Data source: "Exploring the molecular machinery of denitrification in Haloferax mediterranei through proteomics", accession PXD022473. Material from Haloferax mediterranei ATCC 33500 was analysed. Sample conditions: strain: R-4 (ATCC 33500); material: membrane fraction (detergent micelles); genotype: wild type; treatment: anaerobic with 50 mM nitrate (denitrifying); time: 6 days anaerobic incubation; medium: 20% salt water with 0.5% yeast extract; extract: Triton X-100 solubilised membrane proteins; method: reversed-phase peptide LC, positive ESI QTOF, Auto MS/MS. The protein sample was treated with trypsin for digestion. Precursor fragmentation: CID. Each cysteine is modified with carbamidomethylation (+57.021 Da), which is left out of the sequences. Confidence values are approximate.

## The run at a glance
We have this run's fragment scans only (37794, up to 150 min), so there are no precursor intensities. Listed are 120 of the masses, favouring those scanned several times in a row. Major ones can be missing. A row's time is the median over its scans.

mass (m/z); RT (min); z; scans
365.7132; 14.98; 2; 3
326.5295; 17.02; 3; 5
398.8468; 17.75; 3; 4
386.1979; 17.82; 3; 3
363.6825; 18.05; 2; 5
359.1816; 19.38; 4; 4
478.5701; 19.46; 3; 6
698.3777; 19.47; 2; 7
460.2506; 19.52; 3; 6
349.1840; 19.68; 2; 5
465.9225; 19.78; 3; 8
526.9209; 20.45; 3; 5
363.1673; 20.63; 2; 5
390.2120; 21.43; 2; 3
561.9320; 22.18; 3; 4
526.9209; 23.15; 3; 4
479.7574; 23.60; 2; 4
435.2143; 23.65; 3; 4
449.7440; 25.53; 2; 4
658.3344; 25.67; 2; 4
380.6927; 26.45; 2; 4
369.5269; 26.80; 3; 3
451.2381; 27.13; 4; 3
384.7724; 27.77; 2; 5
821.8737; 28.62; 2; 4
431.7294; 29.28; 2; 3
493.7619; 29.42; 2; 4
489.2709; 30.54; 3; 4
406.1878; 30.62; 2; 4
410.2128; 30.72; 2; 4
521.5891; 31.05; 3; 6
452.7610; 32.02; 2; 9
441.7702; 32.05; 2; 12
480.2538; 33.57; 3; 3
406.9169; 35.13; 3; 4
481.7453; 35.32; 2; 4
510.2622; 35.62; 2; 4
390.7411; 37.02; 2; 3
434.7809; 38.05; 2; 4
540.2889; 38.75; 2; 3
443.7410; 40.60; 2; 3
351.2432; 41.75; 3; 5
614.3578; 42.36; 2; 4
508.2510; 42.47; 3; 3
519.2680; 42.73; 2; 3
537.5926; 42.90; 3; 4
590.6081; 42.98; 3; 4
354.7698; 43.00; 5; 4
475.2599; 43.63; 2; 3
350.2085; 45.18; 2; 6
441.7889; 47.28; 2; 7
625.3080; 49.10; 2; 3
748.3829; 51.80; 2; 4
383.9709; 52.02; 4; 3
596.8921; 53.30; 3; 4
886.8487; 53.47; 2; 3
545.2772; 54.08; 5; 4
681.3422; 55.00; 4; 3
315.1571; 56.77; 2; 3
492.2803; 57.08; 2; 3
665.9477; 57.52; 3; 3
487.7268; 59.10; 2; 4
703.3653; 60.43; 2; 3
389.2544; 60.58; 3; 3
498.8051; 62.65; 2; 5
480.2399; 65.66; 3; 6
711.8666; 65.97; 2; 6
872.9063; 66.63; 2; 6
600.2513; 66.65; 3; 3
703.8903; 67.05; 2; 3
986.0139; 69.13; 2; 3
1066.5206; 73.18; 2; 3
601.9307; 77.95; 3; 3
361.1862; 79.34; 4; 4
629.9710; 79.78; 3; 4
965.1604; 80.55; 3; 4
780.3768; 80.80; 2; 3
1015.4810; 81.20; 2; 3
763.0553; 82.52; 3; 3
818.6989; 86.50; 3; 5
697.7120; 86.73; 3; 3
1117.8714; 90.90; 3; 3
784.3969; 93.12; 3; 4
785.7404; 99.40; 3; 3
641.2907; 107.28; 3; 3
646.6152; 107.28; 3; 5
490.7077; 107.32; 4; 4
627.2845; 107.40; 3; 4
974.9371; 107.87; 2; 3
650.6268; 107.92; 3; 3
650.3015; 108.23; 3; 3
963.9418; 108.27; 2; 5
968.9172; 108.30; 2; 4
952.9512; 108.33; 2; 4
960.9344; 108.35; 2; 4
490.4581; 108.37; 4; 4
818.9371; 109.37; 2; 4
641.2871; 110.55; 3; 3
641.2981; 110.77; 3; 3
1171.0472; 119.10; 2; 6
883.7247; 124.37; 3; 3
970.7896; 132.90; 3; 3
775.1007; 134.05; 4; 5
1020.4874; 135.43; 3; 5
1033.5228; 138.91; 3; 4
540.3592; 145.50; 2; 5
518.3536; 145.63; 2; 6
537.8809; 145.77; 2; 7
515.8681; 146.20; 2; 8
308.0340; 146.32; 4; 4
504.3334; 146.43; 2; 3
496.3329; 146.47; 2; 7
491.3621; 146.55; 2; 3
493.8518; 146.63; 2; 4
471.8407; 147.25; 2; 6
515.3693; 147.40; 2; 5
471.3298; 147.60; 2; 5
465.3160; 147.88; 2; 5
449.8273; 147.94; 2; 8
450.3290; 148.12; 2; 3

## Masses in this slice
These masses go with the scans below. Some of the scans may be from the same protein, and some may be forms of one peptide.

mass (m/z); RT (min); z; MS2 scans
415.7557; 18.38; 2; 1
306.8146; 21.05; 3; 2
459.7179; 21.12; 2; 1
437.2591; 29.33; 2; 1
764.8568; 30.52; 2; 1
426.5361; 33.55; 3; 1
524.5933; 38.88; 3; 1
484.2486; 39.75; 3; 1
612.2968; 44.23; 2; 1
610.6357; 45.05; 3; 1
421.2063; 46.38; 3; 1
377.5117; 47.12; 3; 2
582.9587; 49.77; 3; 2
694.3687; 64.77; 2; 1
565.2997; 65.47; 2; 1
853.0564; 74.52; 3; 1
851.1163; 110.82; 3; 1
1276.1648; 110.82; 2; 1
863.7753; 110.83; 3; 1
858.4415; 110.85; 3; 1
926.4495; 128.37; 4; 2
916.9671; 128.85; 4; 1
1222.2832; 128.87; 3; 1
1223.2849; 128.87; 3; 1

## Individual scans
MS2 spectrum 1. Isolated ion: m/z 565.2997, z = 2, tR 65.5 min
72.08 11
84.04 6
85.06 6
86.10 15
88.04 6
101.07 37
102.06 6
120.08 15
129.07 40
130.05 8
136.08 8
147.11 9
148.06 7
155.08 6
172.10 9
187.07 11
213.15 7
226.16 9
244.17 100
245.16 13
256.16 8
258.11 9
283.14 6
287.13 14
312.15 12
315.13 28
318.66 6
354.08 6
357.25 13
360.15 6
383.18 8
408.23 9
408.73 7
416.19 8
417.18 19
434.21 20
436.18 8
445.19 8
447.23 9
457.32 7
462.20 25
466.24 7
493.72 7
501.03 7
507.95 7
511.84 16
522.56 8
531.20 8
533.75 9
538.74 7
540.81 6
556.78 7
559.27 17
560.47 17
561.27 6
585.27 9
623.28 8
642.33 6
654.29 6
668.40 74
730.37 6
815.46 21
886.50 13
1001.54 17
Call: GADAFPDVIPK
Confidence: 0.99
Source protein: Electron transfer flavoprotein (fixC, I3R4M1)
Interpreted peaks:
72.08	Imm-V
86.10	Imm-L/I
101.07	a2
120.08	Imm-F
129.07	b2
147.11	y1
187.07	AD internal
244.17	y2
315.13	b4
357.25	y3
434.21	a5
462.20	b5
556.78	precursor-NH3²⁺
668.40	y6
815.46	y7
886.50	y8
1001.54	y9

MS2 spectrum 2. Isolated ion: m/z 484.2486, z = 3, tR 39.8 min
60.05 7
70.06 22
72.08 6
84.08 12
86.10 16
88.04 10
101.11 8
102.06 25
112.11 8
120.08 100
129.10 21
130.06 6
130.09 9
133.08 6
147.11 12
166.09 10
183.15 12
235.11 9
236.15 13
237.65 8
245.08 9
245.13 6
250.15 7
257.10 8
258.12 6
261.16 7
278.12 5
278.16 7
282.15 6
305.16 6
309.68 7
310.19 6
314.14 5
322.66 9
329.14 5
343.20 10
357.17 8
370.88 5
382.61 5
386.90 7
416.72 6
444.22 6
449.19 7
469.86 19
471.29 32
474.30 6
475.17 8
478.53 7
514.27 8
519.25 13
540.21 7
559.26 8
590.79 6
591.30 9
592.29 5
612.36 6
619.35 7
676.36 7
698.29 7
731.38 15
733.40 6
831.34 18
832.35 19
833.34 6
Call: ARSEFEGAEVIDK
Confidence: 0.90
Source protein: Electron transfer flavoprotein (fixC, I3R4M1)
Interpreted peaks:
72.08	Imm-V
86.10	Imm-L/I
88.04	Imm-D
101.11	Imm-K
102.06	Imm-E
120.08	Imm-F
129.10	y1-H2O
130.09	y1-NH3
147.11	y1
237.65	y4²⁺
444.22	b4
474.30	y4
591.30	b5
731.38	y7

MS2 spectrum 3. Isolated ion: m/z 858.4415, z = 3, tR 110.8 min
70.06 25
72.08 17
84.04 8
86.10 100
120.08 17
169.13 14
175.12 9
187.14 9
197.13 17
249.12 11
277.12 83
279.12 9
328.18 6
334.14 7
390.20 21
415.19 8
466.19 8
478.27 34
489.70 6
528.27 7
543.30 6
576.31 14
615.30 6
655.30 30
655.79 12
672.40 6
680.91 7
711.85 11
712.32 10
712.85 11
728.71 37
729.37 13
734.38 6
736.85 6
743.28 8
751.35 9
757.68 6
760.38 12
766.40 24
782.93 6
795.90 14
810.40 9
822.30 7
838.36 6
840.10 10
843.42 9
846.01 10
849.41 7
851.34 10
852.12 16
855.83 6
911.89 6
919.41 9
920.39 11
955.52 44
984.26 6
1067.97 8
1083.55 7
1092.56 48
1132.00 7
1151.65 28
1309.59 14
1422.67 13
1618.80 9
Call: FEIPQEDTVLDIPVPGELAVVDR + a sodium ion in place of a proton (+21.982 Da) (site open)
Confidence: 0.40
Source protein: Electron transfer flavoprotein (fixC, I3R4M1), if the peptide is right
Interpreted peaks:
70.06	Imm-P
72.08	Imm-V
84.04	Imm-E-H2O
86.10	Imm-L/I
120.08	Imm-F
169.13	PV-CO internal
175.12	y1
197.13	PV internal
249.12	a2
277.12	b2
390.20	b3
478.27	y9²⁺
615.30	b5
672.40	y6
766.40	y21³⁺
955.52	y9
1083.55	y20-H2O²⁺
1092.56	y20²⁺
1151.65	y11
1309.59	b11
1422.67	b12
1618.80	b14

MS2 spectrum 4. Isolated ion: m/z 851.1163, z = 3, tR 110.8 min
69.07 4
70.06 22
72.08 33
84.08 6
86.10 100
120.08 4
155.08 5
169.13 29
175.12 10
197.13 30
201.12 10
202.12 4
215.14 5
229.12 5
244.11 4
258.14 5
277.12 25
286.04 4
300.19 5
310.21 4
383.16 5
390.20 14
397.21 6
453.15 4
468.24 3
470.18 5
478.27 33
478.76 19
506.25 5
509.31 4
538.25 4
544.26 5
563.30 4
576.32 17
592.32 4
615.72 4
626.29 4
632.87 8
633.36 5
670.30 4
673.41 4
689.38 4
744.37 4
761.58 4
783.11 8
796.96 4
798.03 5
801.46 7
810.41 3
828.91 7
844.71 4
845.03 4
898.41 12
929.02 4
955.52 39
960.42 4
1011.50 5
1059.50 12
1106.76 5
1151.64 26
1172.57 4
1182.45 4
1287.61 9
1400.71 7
Call: FEIPQEDTVLDIPVPGELAVVDR
Confidence: 0.99
Source protein: Electron transfer flavoprotein (fixC, I3R4M1)
Interpreted peaks:
70.06	Imm-P
72.08	Imm-V
86.10	Imm-L/I
120.08	Imm-F
155.08	PG internal
169.13	PV-CO internal
175.12	y1
197.13	PV internal
201.12	TV internal
277.12	b2
310.21	IPV internal
390.20	b3
468.24	EIPQ internal
470.18	PQED internal
478.27	y9²⁺
576.32	y11²⁺
632.87	y12²⁺
670.30	PQEDTV internal
744.37	b6
801.46	y7
955.52	y9
960.42	b8
1059.50	b9
1151.64	y11
1172.57	b10
1287.61	b11
1400.71	b12

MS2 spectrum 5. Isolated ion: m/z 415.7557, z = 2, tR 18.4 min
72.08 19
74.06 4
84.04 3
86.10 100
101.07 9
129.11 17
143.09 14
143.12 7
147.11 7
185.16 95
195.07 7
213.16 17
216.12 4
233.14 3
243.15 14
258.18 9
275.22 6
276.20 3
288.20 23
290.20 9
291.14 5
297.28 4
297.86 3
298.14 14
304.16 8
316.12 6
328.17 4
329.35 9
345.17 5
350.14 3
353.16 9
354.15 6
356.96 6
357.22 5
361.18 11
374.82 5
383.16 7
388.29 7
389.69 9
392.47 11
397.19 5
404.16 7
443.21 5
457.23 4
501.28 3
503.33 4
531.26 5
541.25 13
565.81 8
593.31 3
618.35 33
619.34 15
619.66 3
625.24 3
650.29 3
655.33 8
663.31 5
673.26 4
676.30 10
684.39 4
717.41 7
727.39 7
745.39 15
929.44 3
Call: LVDDLKK
Confidence: 0.98
Source protein: Electron transfer flavoprotein (fixC, I3R4M1)
Interpreted peaks:
72.08	Imm-V
86.10	Imm-L/I
185.16	a2
213.16	b2
258.18	y2-NH3
388.29	y3
443.21	b4
503.33	y4
618.35	y5
684.39	b6
717.41	y6

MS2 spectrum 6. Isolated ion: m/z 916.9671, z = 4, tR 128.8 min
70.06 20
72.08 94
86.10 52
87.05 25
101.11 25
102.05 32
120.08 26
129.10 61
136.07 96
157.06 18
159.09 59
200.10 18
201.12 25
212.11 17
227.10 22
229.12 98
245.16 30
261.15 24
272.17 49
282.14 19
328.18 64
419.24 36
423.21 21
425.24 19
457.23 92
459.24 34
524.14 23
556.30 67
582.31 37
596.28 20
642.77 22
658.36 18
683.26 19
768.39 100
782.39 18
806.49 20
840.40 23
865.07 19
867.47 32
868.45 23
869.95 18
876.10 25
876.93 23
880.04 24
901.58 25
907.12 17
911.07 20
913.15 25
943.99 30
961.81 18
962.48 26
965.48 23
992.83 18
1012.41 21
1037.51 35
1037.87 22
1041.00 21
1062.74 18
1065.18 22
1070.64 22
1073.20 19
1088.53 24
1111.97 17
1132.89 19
Call: EVVEVPEPVEWSDALVFKPADVAAGYVWYFPR
Confidence: 0.90
Source protein: Electron transfer flavoprotein (fixC, I3R4M1)
Interpreted peaks:
70.06	Imm-P
72.08	Imm-V
86.10	Imm-L/I
120.08	Imm-F
136.07	Imm-Y
159.09	Imm-W
201.12	a2
229.12	b2
272.17	y2
328.18	b3
419.24	y3
425.24	VEVP internal
457.23	b4
556.30	b5
582.31	y4
768.39	y5
782.39	b7
867.47	y6
943.99	y16²⁺
961.81	y25³⁺

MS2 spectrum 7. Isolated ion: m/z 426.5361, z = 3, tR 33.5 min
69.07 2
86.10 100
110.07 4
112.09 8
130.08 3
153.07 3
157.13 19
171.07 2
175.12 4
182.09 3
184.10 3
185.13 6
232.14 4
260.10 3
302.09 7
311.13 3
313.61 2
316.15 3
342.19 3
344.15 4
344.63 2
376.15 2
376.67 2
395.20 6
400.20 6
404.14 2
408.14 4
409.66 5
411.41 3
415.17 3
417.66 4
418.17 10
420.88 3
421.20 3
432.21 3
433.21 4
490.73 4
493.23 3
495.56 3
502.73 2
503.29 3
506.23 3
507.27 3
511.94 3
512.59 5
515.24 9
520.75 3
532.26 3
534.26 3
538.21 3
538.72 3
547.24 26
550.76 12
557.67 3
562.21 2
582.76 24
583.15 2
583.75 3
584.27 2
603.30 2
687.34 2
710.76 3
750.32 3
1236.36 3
Call: LADDLM(+15.99)AHYGR
Confidence: 0.99
Source protein: Electron transfer flavoprotein (fixC, I3R4M1)
Interpreted peaks:
86.10	Imm-L/I
110.07	Imm-H
112.09	Imm-R-NH3
157.13	a2
175.12	y1
185.13	b2
232.14	y2
376.15	DLM(+15.99) internal
395.20	y3
415.17	b4
432.21	y7²⁺
515.24	y4-NH3
532.26	y4
538.72	y9-NH3²⁺
547.24	y9²⁺
550.76	y10-CH4SO²⁺
582.76	y10²⁺
603.30	y5
750.32	y6

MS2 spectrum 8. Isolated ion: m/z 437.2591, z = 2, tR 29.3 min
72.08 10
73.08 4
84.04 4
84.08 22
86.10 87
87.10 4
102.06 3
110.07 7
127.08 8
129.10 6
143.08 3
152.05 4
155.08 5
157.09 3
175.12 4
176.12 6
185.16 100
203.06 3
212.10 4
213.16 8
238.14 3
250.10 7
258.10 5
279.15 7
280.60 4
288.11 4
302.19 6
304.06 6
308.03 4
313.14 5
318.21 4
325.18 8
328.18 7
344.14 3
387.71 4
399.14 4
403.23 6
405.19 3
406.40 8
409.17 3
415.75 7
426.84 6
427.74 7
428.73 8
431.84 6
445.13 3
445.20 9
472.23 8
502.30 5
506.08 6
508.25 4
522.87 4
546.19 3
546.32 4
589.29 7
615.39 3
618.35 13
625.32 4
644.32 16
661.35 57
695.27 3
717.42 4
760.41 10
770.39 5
Relative to scan 5, the neutral mass is about 43.01 Da heavier. The peaks in common include that scan's b2. Shifted by that mass: that scan's y4 to 546.32, y5 to 661.35, y6 to 760.41.
Call: LVDDLK(+43.01)K
Confidence: 0.70
Runners-up: LVDDLKK(+43.01) (confidence 0.15)
Positional isomers that this scan does not fully resolve.
Source protein: Electron transfer flavoprotein (fixC, I3R4M1)
Interpreted peaks (best match):
72.08	Imm-V
84.08	Imm-K-NH3
86.10	Imm-L/I
185.16	a2
213.16	b2
318.21	y2
328.18	b3
344.14	DDL internal
546.32	y4
644.32	y5-NH3
661.35	y5
760.41	y6

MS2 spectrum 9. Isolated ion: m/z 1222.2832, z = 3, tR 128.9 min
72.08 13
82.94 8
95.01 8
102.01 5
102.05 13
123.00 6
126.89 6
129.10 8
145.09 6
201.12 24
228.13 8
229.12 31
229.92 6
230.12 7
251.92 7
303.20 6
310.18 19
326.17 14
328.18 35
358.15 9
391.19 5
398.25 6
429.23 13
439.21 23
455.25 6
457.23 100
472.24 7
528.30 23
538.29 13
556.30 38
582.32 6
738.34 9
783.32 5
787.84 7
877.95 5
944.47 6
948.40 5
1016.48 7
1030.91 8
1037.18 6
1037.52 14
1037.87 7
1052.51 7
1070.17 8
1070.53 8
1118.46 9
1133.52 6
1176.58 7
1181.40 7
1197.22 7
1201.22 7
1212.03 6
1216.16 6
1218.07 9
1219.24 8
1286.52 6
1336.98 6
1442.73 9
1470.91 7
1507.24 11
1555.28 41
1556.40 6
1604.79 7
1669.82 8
Same neutral mass as scan 6, in a different charge state and at about the same time. Recurring here: that scan's b2, b3, b4 and b5.
Call: EVVEVPEPVEWSDALVFKPADVAAGYVWYFPR
Confidence: 0.60
Source protein: Electron transfer flavoprotein (fixC, I3R4M1), if the peptide is right
Interpreted peaks:
72.08	Imm-V
102.05	a1
201.12	a2
229.12	b2
310.18	b3-H2O
328.18	b3
429.23	a4
439.21	b4-H2O
457.23	b4
528.30	a5
538.29	b5-H2O
556.30	b5
738.34	PEPVEW internal
1555.28	y27²⁺
1604.79	y28²⁺

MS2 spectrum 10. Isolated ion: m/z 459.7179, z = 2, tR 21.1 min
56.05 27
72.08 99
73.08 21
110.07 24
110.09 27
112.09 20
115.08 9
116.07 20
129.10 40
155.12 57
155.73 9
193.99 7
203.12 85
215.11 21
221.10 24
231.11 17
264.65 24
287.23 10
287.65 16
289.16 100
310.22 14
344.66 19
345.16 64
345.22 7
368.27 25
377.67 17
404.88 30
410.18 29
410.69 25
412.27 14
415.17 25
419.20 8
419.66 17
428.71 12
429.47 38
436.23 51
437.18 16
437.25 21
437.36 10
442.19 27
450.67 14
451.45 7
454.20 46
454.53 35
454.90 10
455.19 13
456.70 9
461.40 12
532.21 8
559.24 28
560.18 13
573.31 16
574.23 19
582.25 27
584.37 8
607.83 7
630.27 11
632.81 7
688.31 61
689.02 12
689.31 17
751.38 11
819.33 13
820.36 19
Call: VMDHFGGR
Confidence: 0.90
Source protein: Electron transfer flavoprotein (fixC, I3R4M1)
Interpreted peaks:
72.08	Imm-V
73.08	Imm-V+i
110.07	Imm-H
112.09	Imm-R-NH3
203.12	a2
215.11	y2-NH3
289.16	y3
344.66	y6²⁺
410.18	y7²⁺
419.20	y4-NH3
436.23	y4
630.27	b5
688.31	y6

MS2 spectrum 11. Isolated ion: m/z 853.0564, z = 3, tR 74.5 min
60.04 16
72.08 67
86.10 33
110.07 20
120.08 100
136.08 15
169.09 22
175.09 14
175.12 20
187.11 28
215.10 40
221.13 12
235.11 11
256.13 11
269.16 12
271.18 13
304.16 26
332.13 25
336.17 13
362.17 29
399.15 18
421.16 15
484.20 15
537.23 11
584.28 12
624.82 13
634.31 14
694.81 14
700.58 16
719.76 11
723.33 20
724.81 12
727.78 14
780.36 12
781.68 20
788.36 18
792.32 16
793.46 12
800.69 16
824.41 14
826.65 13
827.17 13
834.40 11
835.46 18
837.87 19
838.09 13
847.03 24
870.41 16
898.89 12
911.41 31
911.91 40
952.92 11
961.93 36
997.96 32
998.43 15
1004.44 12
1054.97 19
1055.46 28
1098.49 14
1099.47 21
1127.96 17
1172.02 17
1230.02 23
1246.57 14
Call: VDFSDATFDTNVSYQHFSSAYR
Confidence: 0.90
Source protein: Electron transfer flavoprotein (fixC, I3R4M1)
Interpreted peaks:
72.08	Imm-V
110.07	Imm-H
120.08	Imm-F
136.08	Imm-Y
175.12	y1
187.11	a2
215.10	b2
235.11	FS internal
362.17	b3
780.36	y13²⁺
781.68	y20³⁺
837.87	y14²⁺
847.03	precursor-H2O³⁺
911.41	y15²⁺
952.92	y16-H2O²⁺
961.93	y16²⁺
1054.97	y18²⁺
1055.46	y18²⁺+i
1098.49	y19²⁺
1099.47	b10
1172.02	y20²⁺

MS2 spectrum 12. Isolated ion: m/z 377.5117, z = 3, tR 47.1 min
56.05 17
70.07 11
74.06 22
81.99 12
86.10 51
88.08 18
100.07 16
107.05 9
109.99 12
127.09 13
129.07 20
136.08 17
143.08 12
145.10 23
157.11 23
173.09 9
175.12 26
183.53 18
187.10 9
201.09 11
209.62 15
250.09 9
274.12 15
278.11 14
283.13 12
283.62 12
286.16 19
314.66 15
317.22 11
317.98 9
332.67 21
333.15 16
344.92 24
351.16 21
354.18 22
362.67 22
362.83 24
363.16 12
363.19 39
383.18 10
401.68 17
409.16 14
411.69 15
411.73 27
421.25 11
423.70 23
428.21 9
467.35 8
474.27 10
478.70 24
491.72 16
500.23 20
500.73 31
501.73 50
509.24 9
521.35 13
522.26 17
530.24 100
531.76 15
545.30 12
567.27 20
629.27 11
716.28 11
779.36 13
Call: no peptide assigned

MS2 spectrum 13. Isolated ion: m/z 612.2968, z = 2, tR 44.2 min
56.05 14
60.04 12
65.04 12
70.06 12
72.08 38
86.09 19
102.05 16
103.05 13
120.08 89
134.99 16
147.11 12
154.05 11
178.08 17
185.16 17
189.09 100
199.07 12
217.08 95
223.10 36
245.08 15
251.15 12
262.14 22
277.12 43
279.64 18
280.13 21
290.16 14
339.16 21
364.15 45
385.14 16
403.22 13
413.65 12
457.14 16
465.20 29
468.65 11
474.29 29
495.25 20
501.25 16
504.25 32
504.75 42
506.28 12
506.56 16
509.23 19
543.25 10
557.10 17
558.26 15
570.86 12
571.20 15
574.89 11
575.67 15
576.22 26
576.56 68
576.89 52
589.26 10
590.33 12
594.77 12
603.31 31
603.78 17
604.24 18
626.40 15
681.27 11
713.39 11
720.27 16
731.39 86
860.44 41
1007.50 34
Against scan 2, this peptide measures about 227.14 Da lighter. Recurring here: scan 2's y1, y4 and y7. Moved by the same mass: scan 2's b4 to 217.08 (b2 here), b5 to 364.15 (b3 here).
Call: SEFEGAEVIDK
Confidence: 0.99
Source protein: Electron transfer flavoprotein (fixC, I3R4M1)
Interpreted peaks:
60.04	a1
72.08	Imm-V
86.09	Imm-L/I
102.05	Imm-E
120.08	Imm-F
147.11	y1
189.09	a2
199.07	b2-H2O
217.08	b2
262.14	y2
277.12	EF internal
364.15	b3
474.29	y4
495.25	y9-H2O²⁺
603.78	precursor-NH3²⁺
713.39	y7-H2O
731.39	y7
860.44	y8
1007.50	y9

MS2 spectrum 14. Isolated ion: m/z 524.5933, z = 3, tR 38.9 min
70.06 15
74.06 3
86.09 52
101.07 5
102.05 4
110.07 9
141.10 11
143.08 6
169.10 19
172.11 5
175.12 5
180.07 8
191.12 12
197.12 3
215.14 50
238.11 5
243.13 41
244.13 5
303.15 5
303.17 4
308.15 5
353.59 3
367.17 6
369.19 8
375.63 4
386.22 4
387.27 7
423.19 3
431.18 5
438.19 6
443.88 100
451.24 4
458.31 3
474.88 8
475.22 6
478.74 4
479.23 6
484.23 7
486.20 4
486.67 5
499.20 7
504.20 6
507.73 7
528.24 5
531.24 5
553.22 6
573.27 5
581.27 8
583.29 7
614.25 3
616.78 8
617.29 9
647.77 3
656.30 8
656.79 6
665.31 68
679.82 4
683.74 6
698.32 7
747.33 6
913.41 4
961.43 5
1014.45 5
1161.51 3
Call: IEPAFTNTDVDHGR
Confidence: 0.90
Source protein: Electron transfer flavoprotein (fixC, I3R4M1)
Interpreted peaks:
70.06	Imm-P
74.06	Imm-T
86.09	Imm-L/I
110.07	Imm-H
141.10	PA-CO internal
169.10	PA internal
175.12	y1
215.14	a2
243.13	b2
369.19	y3
443.88	y12³⁺
484.23	y4
507.73	y9²⁺
581.27	y10²⁺
583.29	y5
616.78	y11²⁺
617.29	y11²⁺+i
656.30	y12-H2O²⁺
656.79	y12-NH3²⁺
665.31	y12²⁺
698.32	y6
913.41	y8
1014.45	y9
1161.51	y10

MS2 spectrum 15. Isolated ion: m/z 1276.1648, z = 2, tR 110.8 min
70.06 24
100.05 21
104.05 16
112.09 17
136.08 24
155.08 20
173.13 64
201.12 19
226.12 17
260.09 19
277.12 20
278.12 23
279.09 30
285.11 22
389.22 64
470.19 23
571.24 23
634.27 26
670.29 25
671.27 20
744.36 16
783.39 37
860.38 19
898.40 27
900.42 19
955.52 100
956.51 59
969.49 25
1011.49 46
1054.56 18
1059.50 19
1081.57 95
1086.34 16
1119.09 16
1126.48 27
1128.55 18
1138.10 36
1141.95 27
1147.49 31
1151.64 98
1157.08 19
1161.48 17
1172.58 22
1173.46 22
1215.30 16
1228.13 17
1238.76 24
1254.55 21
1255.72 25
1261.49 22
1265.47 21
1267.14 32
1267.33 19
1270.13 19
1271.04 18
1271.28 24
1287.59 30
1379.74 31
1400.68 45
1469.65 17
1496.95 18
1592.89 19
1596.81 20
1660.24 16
Same neutral mass as scan 4, in a different charge state and at about the same time. Recurring here: that scan's b2, b6, b9, b10, b11, b12, y9 and y11.
Call: FEIPQEDTVLDIPVPGELAVVDR
Confidence: 0.90
Source protein: Electron transfer flavoprotein (fixC, I3R4M1)
Interpreted peaks:
70.06	Imm-P
112.09	Imm-R-NH3
277.12	b2
389.22	y3
744.36	b6
955.52	y9
1059.50	b9
1081.57	y20²⁺
1138.10	y21²⁺
1151.64	y11
1172.58	b10
1267.14	precursor-H2O²⁺
1287.59	b11
1379.74	y13
1400.68	b12
1596.81	b14

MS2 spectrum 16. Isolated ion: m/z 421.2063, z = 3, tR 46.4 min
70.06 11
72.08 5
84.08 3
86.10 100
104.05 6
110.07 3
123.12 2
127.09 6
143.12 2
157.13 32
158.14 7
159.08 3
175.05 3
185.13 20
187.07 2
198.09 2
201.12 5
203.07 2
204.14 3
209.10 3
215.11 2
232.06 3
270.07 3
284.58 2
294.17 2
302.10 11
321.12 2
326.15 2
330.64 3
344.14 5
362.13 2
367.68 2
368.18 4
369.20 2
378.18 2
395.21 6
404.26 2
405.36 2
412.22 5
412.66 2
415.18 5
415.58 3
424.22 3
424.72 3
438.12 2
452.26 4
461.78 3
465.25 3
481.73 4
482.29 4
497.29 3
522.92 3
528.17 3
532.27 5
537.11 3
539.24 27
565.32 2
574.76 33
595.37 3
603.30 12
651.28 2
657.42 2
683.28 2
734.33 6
Compared with scan 7, the neutral mass is about 15.99 Da lighter. The peaks in common include that scan's b2, b4, y3, y4 and y5. Moved by the same mass, divided by the ion's charge: that scan's y6 to 734.33, y7²⁺ to 424.22, y9²⁺ to 539.24, y10²⁺ to 574.76.
Call: LADDLMAHYGR
Confidence: 0.99
Source protein: Electron transfer flavoprotein (fixC, I3R4M1)
Interpreted peaks:
86.10	Imm-L/I
104.05	Imm-M
110.07	Imm-H
157.13	a2
158.14	a2+i
159.08	AD-CO internal
185.13	b2
187.07	AD internal
215.11	y2-NH3
302.10	ADD internal
344.14	DDL internal
378.18	y3-NH3
395.21	y3
415.18	b4
424.22	y7²⁺
424.72	y7²⁺+i
481.73	y8²⁺
532.27	y4
539.24	y9²⁺
574.76	y10²⁺
603.30	y5
734.33	y6

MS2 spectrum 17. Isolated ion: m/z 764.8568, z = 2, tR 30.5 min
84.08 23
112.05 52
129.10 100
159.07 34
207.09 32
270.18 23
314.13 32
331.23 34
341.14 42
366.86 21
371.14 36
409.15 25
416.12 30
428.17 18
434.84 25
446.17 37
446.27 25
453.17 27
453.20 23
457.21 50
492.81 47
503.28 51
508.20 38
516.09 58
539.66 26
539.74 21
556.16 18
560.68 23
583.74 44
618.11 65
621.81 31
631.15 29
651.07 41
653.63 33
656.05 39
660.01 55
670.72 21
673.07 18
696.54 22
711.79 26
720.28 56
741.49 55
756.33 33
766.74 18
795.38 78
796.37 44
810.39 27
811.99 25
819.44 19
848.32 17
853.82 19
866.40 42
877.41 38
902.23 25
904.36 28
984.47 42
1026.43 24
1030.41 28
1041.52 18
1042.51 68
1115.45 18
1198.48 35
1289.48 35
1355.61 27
Call: SAEEAGHIACGDALK
Confidence: 0.99
Source protein: Electron transfer flavoprotein (fixC, I3R4M1)
Interpreted peaks:
129.10	y1-H2O
159.07	b2
331.23	y3
446.27	y4
503.28	y5
795.38	b8
866.40	b9
984.47	y9
1026.43	b10
1041.52	y10
1198.48	b12

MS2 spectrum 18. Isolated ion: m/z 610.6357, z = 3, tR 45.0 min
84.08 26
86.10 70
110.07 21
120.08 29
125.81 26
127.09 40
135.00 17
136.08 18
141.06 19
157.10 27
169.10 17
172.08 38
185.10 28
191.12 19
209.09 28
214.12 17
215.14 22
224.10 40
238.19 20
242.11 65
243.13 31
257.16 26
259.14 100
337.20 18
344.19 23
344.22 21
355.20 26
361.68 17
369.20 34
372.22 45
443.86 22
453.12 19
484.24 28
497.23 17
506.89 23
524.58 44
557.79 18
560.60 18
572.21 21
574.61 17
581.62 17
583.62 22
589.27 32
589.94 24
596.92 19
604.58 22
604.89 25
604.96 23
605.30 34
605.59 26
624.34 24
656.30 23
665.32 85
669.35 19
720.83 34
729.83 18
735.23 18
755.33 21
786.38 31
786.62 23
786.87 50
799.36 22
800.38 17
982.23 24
Call: SK(+43.01)IEPAFTNTDVDHGR
Confidence: 0.25
Runners-up: (+43.01)-SKIEPAFTNTDVDHGR (confidence 0.05)
Positional isomers that this scan does not fully resolve.
Source protein: Electron transfer flavoprotein (fixC, I3R4M1), if the peptide is right
Interpreted peaks (best match):
86.10	Imm-L/I
110.07	Imm-H
120.08	Imm-F
185.10	y3²⁺
242.11	b2-NH3
259.14	b2
355.20	b3-NH3
369.20	y3
372.22	b3
484.24	y4
524.58	y14³⁺
557.79	b10-H2O²⁺
604.96	precursor-NH3³⁺
605.30	precursor-NH3³⁺+i
656.30	y12-H2O²⁺
665.32	y12²⁺
669.35	b6
720.83	y13-H2O²⁺
729.83	y13²⁺
786.38	y14²⁺
786.87	y14²⁺+i
799.36	y7

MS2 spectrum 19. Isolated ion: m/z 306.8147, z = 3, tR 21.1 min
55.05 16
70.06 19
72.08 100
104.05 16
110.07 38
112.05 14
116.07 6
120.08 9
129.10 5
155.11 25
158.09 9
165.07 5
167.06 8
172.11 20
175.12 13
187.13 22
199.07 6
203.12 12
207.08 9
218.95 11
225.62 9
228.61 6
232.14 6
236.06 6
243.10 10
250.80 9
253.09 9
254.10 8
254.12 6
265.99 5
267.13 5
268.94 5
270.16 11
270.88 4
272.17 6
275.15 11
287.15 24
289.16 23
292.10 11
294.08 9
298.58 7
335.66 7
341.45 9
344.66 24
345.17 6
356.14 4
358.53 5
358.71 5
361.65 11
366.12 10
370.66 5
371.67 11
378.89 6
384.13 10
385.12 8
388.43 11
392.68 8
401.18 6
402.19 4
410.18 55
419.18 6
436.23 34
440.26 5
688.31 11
Same neutral mass as scan 10, in a different charge state and at about the same time. The peaks in common include scan 10's y3, y4, y6, y6²⁺ and y7²⁺.
Call: VMDHFGGR
Confidence: 0.99
Source protein: Electron transfer flavoprotein (fixC, I3R4M1)
Interpreted peaks:
72.08	Imm-V
104.05	Imm-M
110.07	Imm-H
120.08	Imm-F
158.09	y1-NH3
175.12	y1
203.12	a2
232.14	y2
287.15	y5²⁺
289.16	y3
335.66	y6-H2O²⁺
344.66	y6²⁺
384.13	MDH internal
401.18	y7-H2O²⁺
410.18	y7²⁺
436.23	y4
688.31	y6

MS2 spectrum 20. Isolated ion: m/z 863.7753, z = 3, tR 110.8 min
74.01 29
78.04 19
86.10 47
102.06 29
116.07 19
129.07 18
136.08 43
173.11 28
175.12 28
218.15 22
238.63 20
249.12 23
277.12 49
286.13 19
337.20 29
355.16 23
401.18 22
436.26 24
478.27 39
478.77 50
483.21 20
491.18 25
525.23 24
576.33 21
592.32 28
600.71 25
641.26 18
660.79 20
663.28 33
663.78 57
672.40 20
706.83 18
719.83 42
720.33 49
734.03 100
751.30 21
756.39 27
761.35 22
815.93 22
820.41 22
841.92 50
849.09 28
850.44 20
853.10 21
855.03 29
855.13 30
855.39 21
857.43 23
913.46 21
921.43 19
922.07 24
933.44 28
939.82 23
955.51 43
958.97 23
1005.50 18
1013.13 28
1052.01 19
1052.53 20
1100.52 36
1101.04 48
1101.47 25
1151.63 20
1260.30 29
Call: FEIPQEDTVLDIPVPGELAVVDR + a calcium ion in place of two protons (+37.947 Da) (site open)
Confidence: 0.40
Source protein: Electron transfer flavoprotein (fixC, I3R4M1), if the peptide is right
Interpreted peaks:
86.10	Imm-L/I
102.06	Imm-E
175.12	y1
249.12	a2
277.12	b2
478.27	y9²⁺
576.33	y11²⁺
672.40	y6
734.03	y20³⁺
955.51	y9
1052.01	y19²⁺
1100.52	y20²⁺
1151.63	y11

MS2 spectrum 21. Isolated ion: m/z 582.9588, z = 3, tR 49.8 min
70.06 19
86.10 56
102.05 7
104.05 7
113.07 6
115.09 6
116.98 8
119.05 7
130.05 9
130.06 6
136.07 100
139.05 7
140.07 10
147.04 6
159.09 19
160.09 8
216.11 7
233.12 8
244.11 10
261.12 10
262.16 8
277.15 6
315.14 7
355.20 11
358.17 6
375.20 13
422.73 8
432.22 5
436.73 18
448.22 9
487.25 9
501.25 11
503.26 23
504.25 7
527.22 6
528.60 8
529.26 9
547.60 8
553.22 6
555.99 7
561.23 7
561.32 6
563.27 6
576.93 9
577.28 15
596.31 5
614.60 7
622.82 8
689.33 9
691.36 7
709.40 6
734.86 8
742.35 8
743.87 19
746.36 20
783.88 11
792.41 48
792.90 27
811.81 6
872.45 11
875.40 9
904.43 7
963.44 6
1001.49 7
Call: YPSRPSALEGWQAER
Confidence: 0.99
Source protein: Electron transfer flavoprotein (fixC, I3R4M1)
Interpreted peaks:
70.06	Imm-P
86.10	Imm-L/I
102.05	Imm-E
136.07	Imm-Y
159.09	Imm-W
216.11	GW-CO internal
233.12	a2
244.11	GW internal
261.12	b2
315.14	WQ internal
358.17	y3-NH3
375.20	y3
436.73	b8²⁺
501.25	b9²⁺
503.26	y4
504.25	b4
577.28	precursor-NH3³⁺
596.31	PSRPSA internal
689.33	y5
691.36	y12-H2O²⁺
734.86	y13-H2O²⁺
742.35	b7-NH3
743.87	y13²⁺
746.36	y6
783.88	y14-NH3²⁺
792.41	y14²⁺
872.45	b8
875.40	y7
1001.49	b9

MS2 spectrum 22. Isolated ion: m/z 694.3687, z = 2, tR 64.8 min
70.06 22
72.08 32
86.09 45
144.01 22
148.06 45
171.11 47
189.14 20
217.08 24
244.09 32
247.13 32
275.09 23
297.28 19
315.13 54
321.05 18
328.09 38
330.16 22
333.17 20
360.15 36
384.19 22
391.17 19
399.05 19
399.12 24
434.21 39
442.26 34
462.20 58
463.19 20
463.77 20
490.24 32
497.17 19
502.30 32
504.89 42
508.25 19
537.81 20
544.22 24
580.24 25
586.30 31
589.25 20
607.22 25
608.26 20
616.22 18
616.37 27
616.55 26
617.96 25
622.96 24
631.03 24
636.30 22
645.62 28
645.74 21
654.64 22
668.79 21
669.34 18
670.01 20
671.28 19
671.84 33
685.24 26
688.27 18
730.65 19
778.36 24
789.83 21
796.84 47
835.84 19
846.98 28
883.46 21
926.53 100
Call: unassigned

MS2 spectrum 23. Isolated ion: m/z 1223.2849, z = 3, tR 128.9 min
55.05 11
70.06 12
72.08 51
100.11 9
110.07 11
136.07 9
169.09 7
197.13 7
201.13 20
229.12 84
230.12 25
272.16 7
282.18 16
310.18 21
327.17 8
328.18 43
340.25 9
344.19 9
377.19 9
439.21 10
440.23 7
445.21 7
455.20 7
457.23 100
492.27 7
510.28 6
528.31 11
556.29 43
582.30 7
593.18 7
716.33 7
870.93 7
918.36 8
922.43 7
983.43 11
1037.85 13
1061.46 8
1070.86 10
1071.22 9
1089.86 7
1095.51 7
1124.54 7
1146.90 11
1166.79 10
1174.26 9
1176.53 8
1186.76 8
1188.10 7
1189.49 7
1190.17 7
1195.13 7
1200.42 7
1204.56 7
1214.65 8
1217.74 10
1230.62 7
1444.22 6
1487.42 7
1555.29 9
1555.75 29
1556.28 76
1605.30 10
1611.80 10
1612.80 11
Call: EVVEVPEPVEWSDALVFKPADVAAGYVWYFPR picked at isotope +3
Confidence: 0.30
Source protein: Electron transfer flavoprotein (fixC, I3R4M1), if the peptide is right
Interpreted peaks:
70.06	Imm-P
72.08	Imm-V
197.13	VP internal
201.13	a2
229.12	b2
310.18	b3-H2O
328.18	b3
439.21	b4-H2O
457.23	b4
556.29	b5
582.30	y4
1555.29	y27²⁺
1611.80	y14
1612.80	y14+i

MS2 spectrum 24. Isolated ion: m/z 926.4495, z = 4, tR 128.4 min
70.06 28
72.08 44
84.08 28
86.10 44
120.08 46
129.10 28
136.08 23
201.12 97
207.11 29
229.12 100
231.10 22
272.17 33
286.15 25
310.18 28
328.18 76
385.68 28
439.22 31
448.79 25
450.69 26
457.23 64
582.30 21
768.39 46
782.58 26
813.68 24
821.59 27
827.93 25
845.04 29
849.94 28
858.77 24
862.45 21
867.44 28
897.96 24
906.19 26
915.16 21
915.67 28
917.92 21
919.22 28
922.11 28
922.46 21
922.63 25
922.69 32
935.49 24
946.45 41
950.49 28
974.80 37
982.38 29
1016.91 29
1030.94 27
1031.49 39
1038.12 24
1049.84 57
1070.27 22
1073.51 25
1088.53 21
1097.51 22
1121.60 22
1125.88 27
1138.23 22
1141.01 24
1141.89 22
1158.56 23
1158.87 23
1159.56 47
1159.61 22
Call: EVVEVPEPVEWSDALVFKPADVAAGYVWYFPR plus a potassium ion in place of a proton (+37.956 Da), site not determined
Confidence: 0.40
Source protein: Electron transfer flavoprotein (fixC, I3R4M1), if the peptide is right
Interpreted peaks:
70.06	Imm-P
72.08	Imm-V
86.10	Imm-L/I
120.08	Imm-F
136.08	Imm-Y
201.12	a2
229.12	b2
272.17	y2
286.15	VW internal
310.18	b3-H2O
328.18	b3
439.22	b4-H2O
457.23	b4
582.30	y4
768.39	y5
867.44	y6
935.49	y16-NH3²⁺
1049.84	y27³⁺
1125.88	y29³⁺
1158.56	y9

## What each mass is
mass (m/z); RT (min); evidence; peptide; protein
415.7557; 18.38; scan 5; LVDDLKK; fixC
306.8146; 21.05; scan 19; VMDHFGGR; fixC
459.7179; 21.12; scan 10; VMDHFGGR; fixC
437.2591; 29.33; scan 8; LVDDLK(+43.01)K (site uncertain); fixC
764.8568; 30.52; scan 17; SAEEAGHIACGDALK; fixC
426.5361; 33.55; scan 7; LADDLM(+15.99)AHYGR; fixC
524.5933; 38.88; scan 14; IEPAFTNTDVDHGR; fixC
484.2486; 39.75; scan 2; ARSEFEGAEVIDK; fixC
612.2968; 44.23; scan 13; SEFEGAEVIDK; fixC
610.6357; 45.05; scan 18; SK(+43.01)IEPAFTNTDVDHGR (only a guess); fixC, if the peptide is right
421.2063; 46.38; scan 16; LADDLMAHYGR; fixC
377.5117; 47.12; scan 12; not assigned; -
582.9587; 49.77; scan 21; YPSRPSALEGWQAER; fixC
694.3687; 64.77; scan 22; not assigned; -
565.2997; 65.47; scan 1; GADAFPDVIPK; fixC
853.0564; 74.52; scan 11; VDFSDATFDTNVSYQHFSSAYR; fixC
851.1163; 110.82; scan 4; FEIPQEDTVLDIPVPGELAVVDR; fixC
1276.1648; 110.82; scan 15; FEIPQEDTVLDIPVPGELAVVDR; fixC
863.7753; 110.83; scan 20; FEIPQEDTVLDIPVPGELAVVDR plus a calcium ion in place of two protons (+37.947 Da), site not determined (only a guess); fixC, if the peptide is right
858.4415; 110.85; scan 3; FEIPQEDTVLDIPVPGELAVVDR and a sodium ion in place of a proton (+21.982 Da), position not fixed by the fragments (only a guess); fixC, if the peptide is right
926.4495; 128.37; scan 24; EVVEVPEPVEWSDALVFKPADVAAGYVWYFPR with a potassium ion in place of a proton (+37.956 Da); the site is not settled (only a guess); fixC, if the peptide is right
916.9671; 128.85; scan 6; EVVEVPEPVEWSDALVFKPADVAAGYVWYFPR; fixC
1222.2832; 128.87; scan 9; EVVEVPEPVEWSDALVFKPADVAAGYVWYFPR (uncertain); fixC, if the peptide is right
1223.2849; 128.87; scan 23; EVVEVPEPVEWSDALVFKPADVAAGYVWYFPR picked at isotope +3 (only a guess); fixC, if the peptide is right

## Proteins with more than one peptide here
- Scans 1, 2, 4, 5, 6, 7, 8, 10, 11, 13, 14, 15, 16, 17, 19 and 21: 12 peptides of Electron transfer flavoprotein (fixC, I3R4M1). These scans cover residues 38-63, 66-102, 170-223, 243-249, 253-265, 337-344 and 414-439 of its 456 residues. Scans 3, 9, 18, 20, 23 and 24 may belong here too.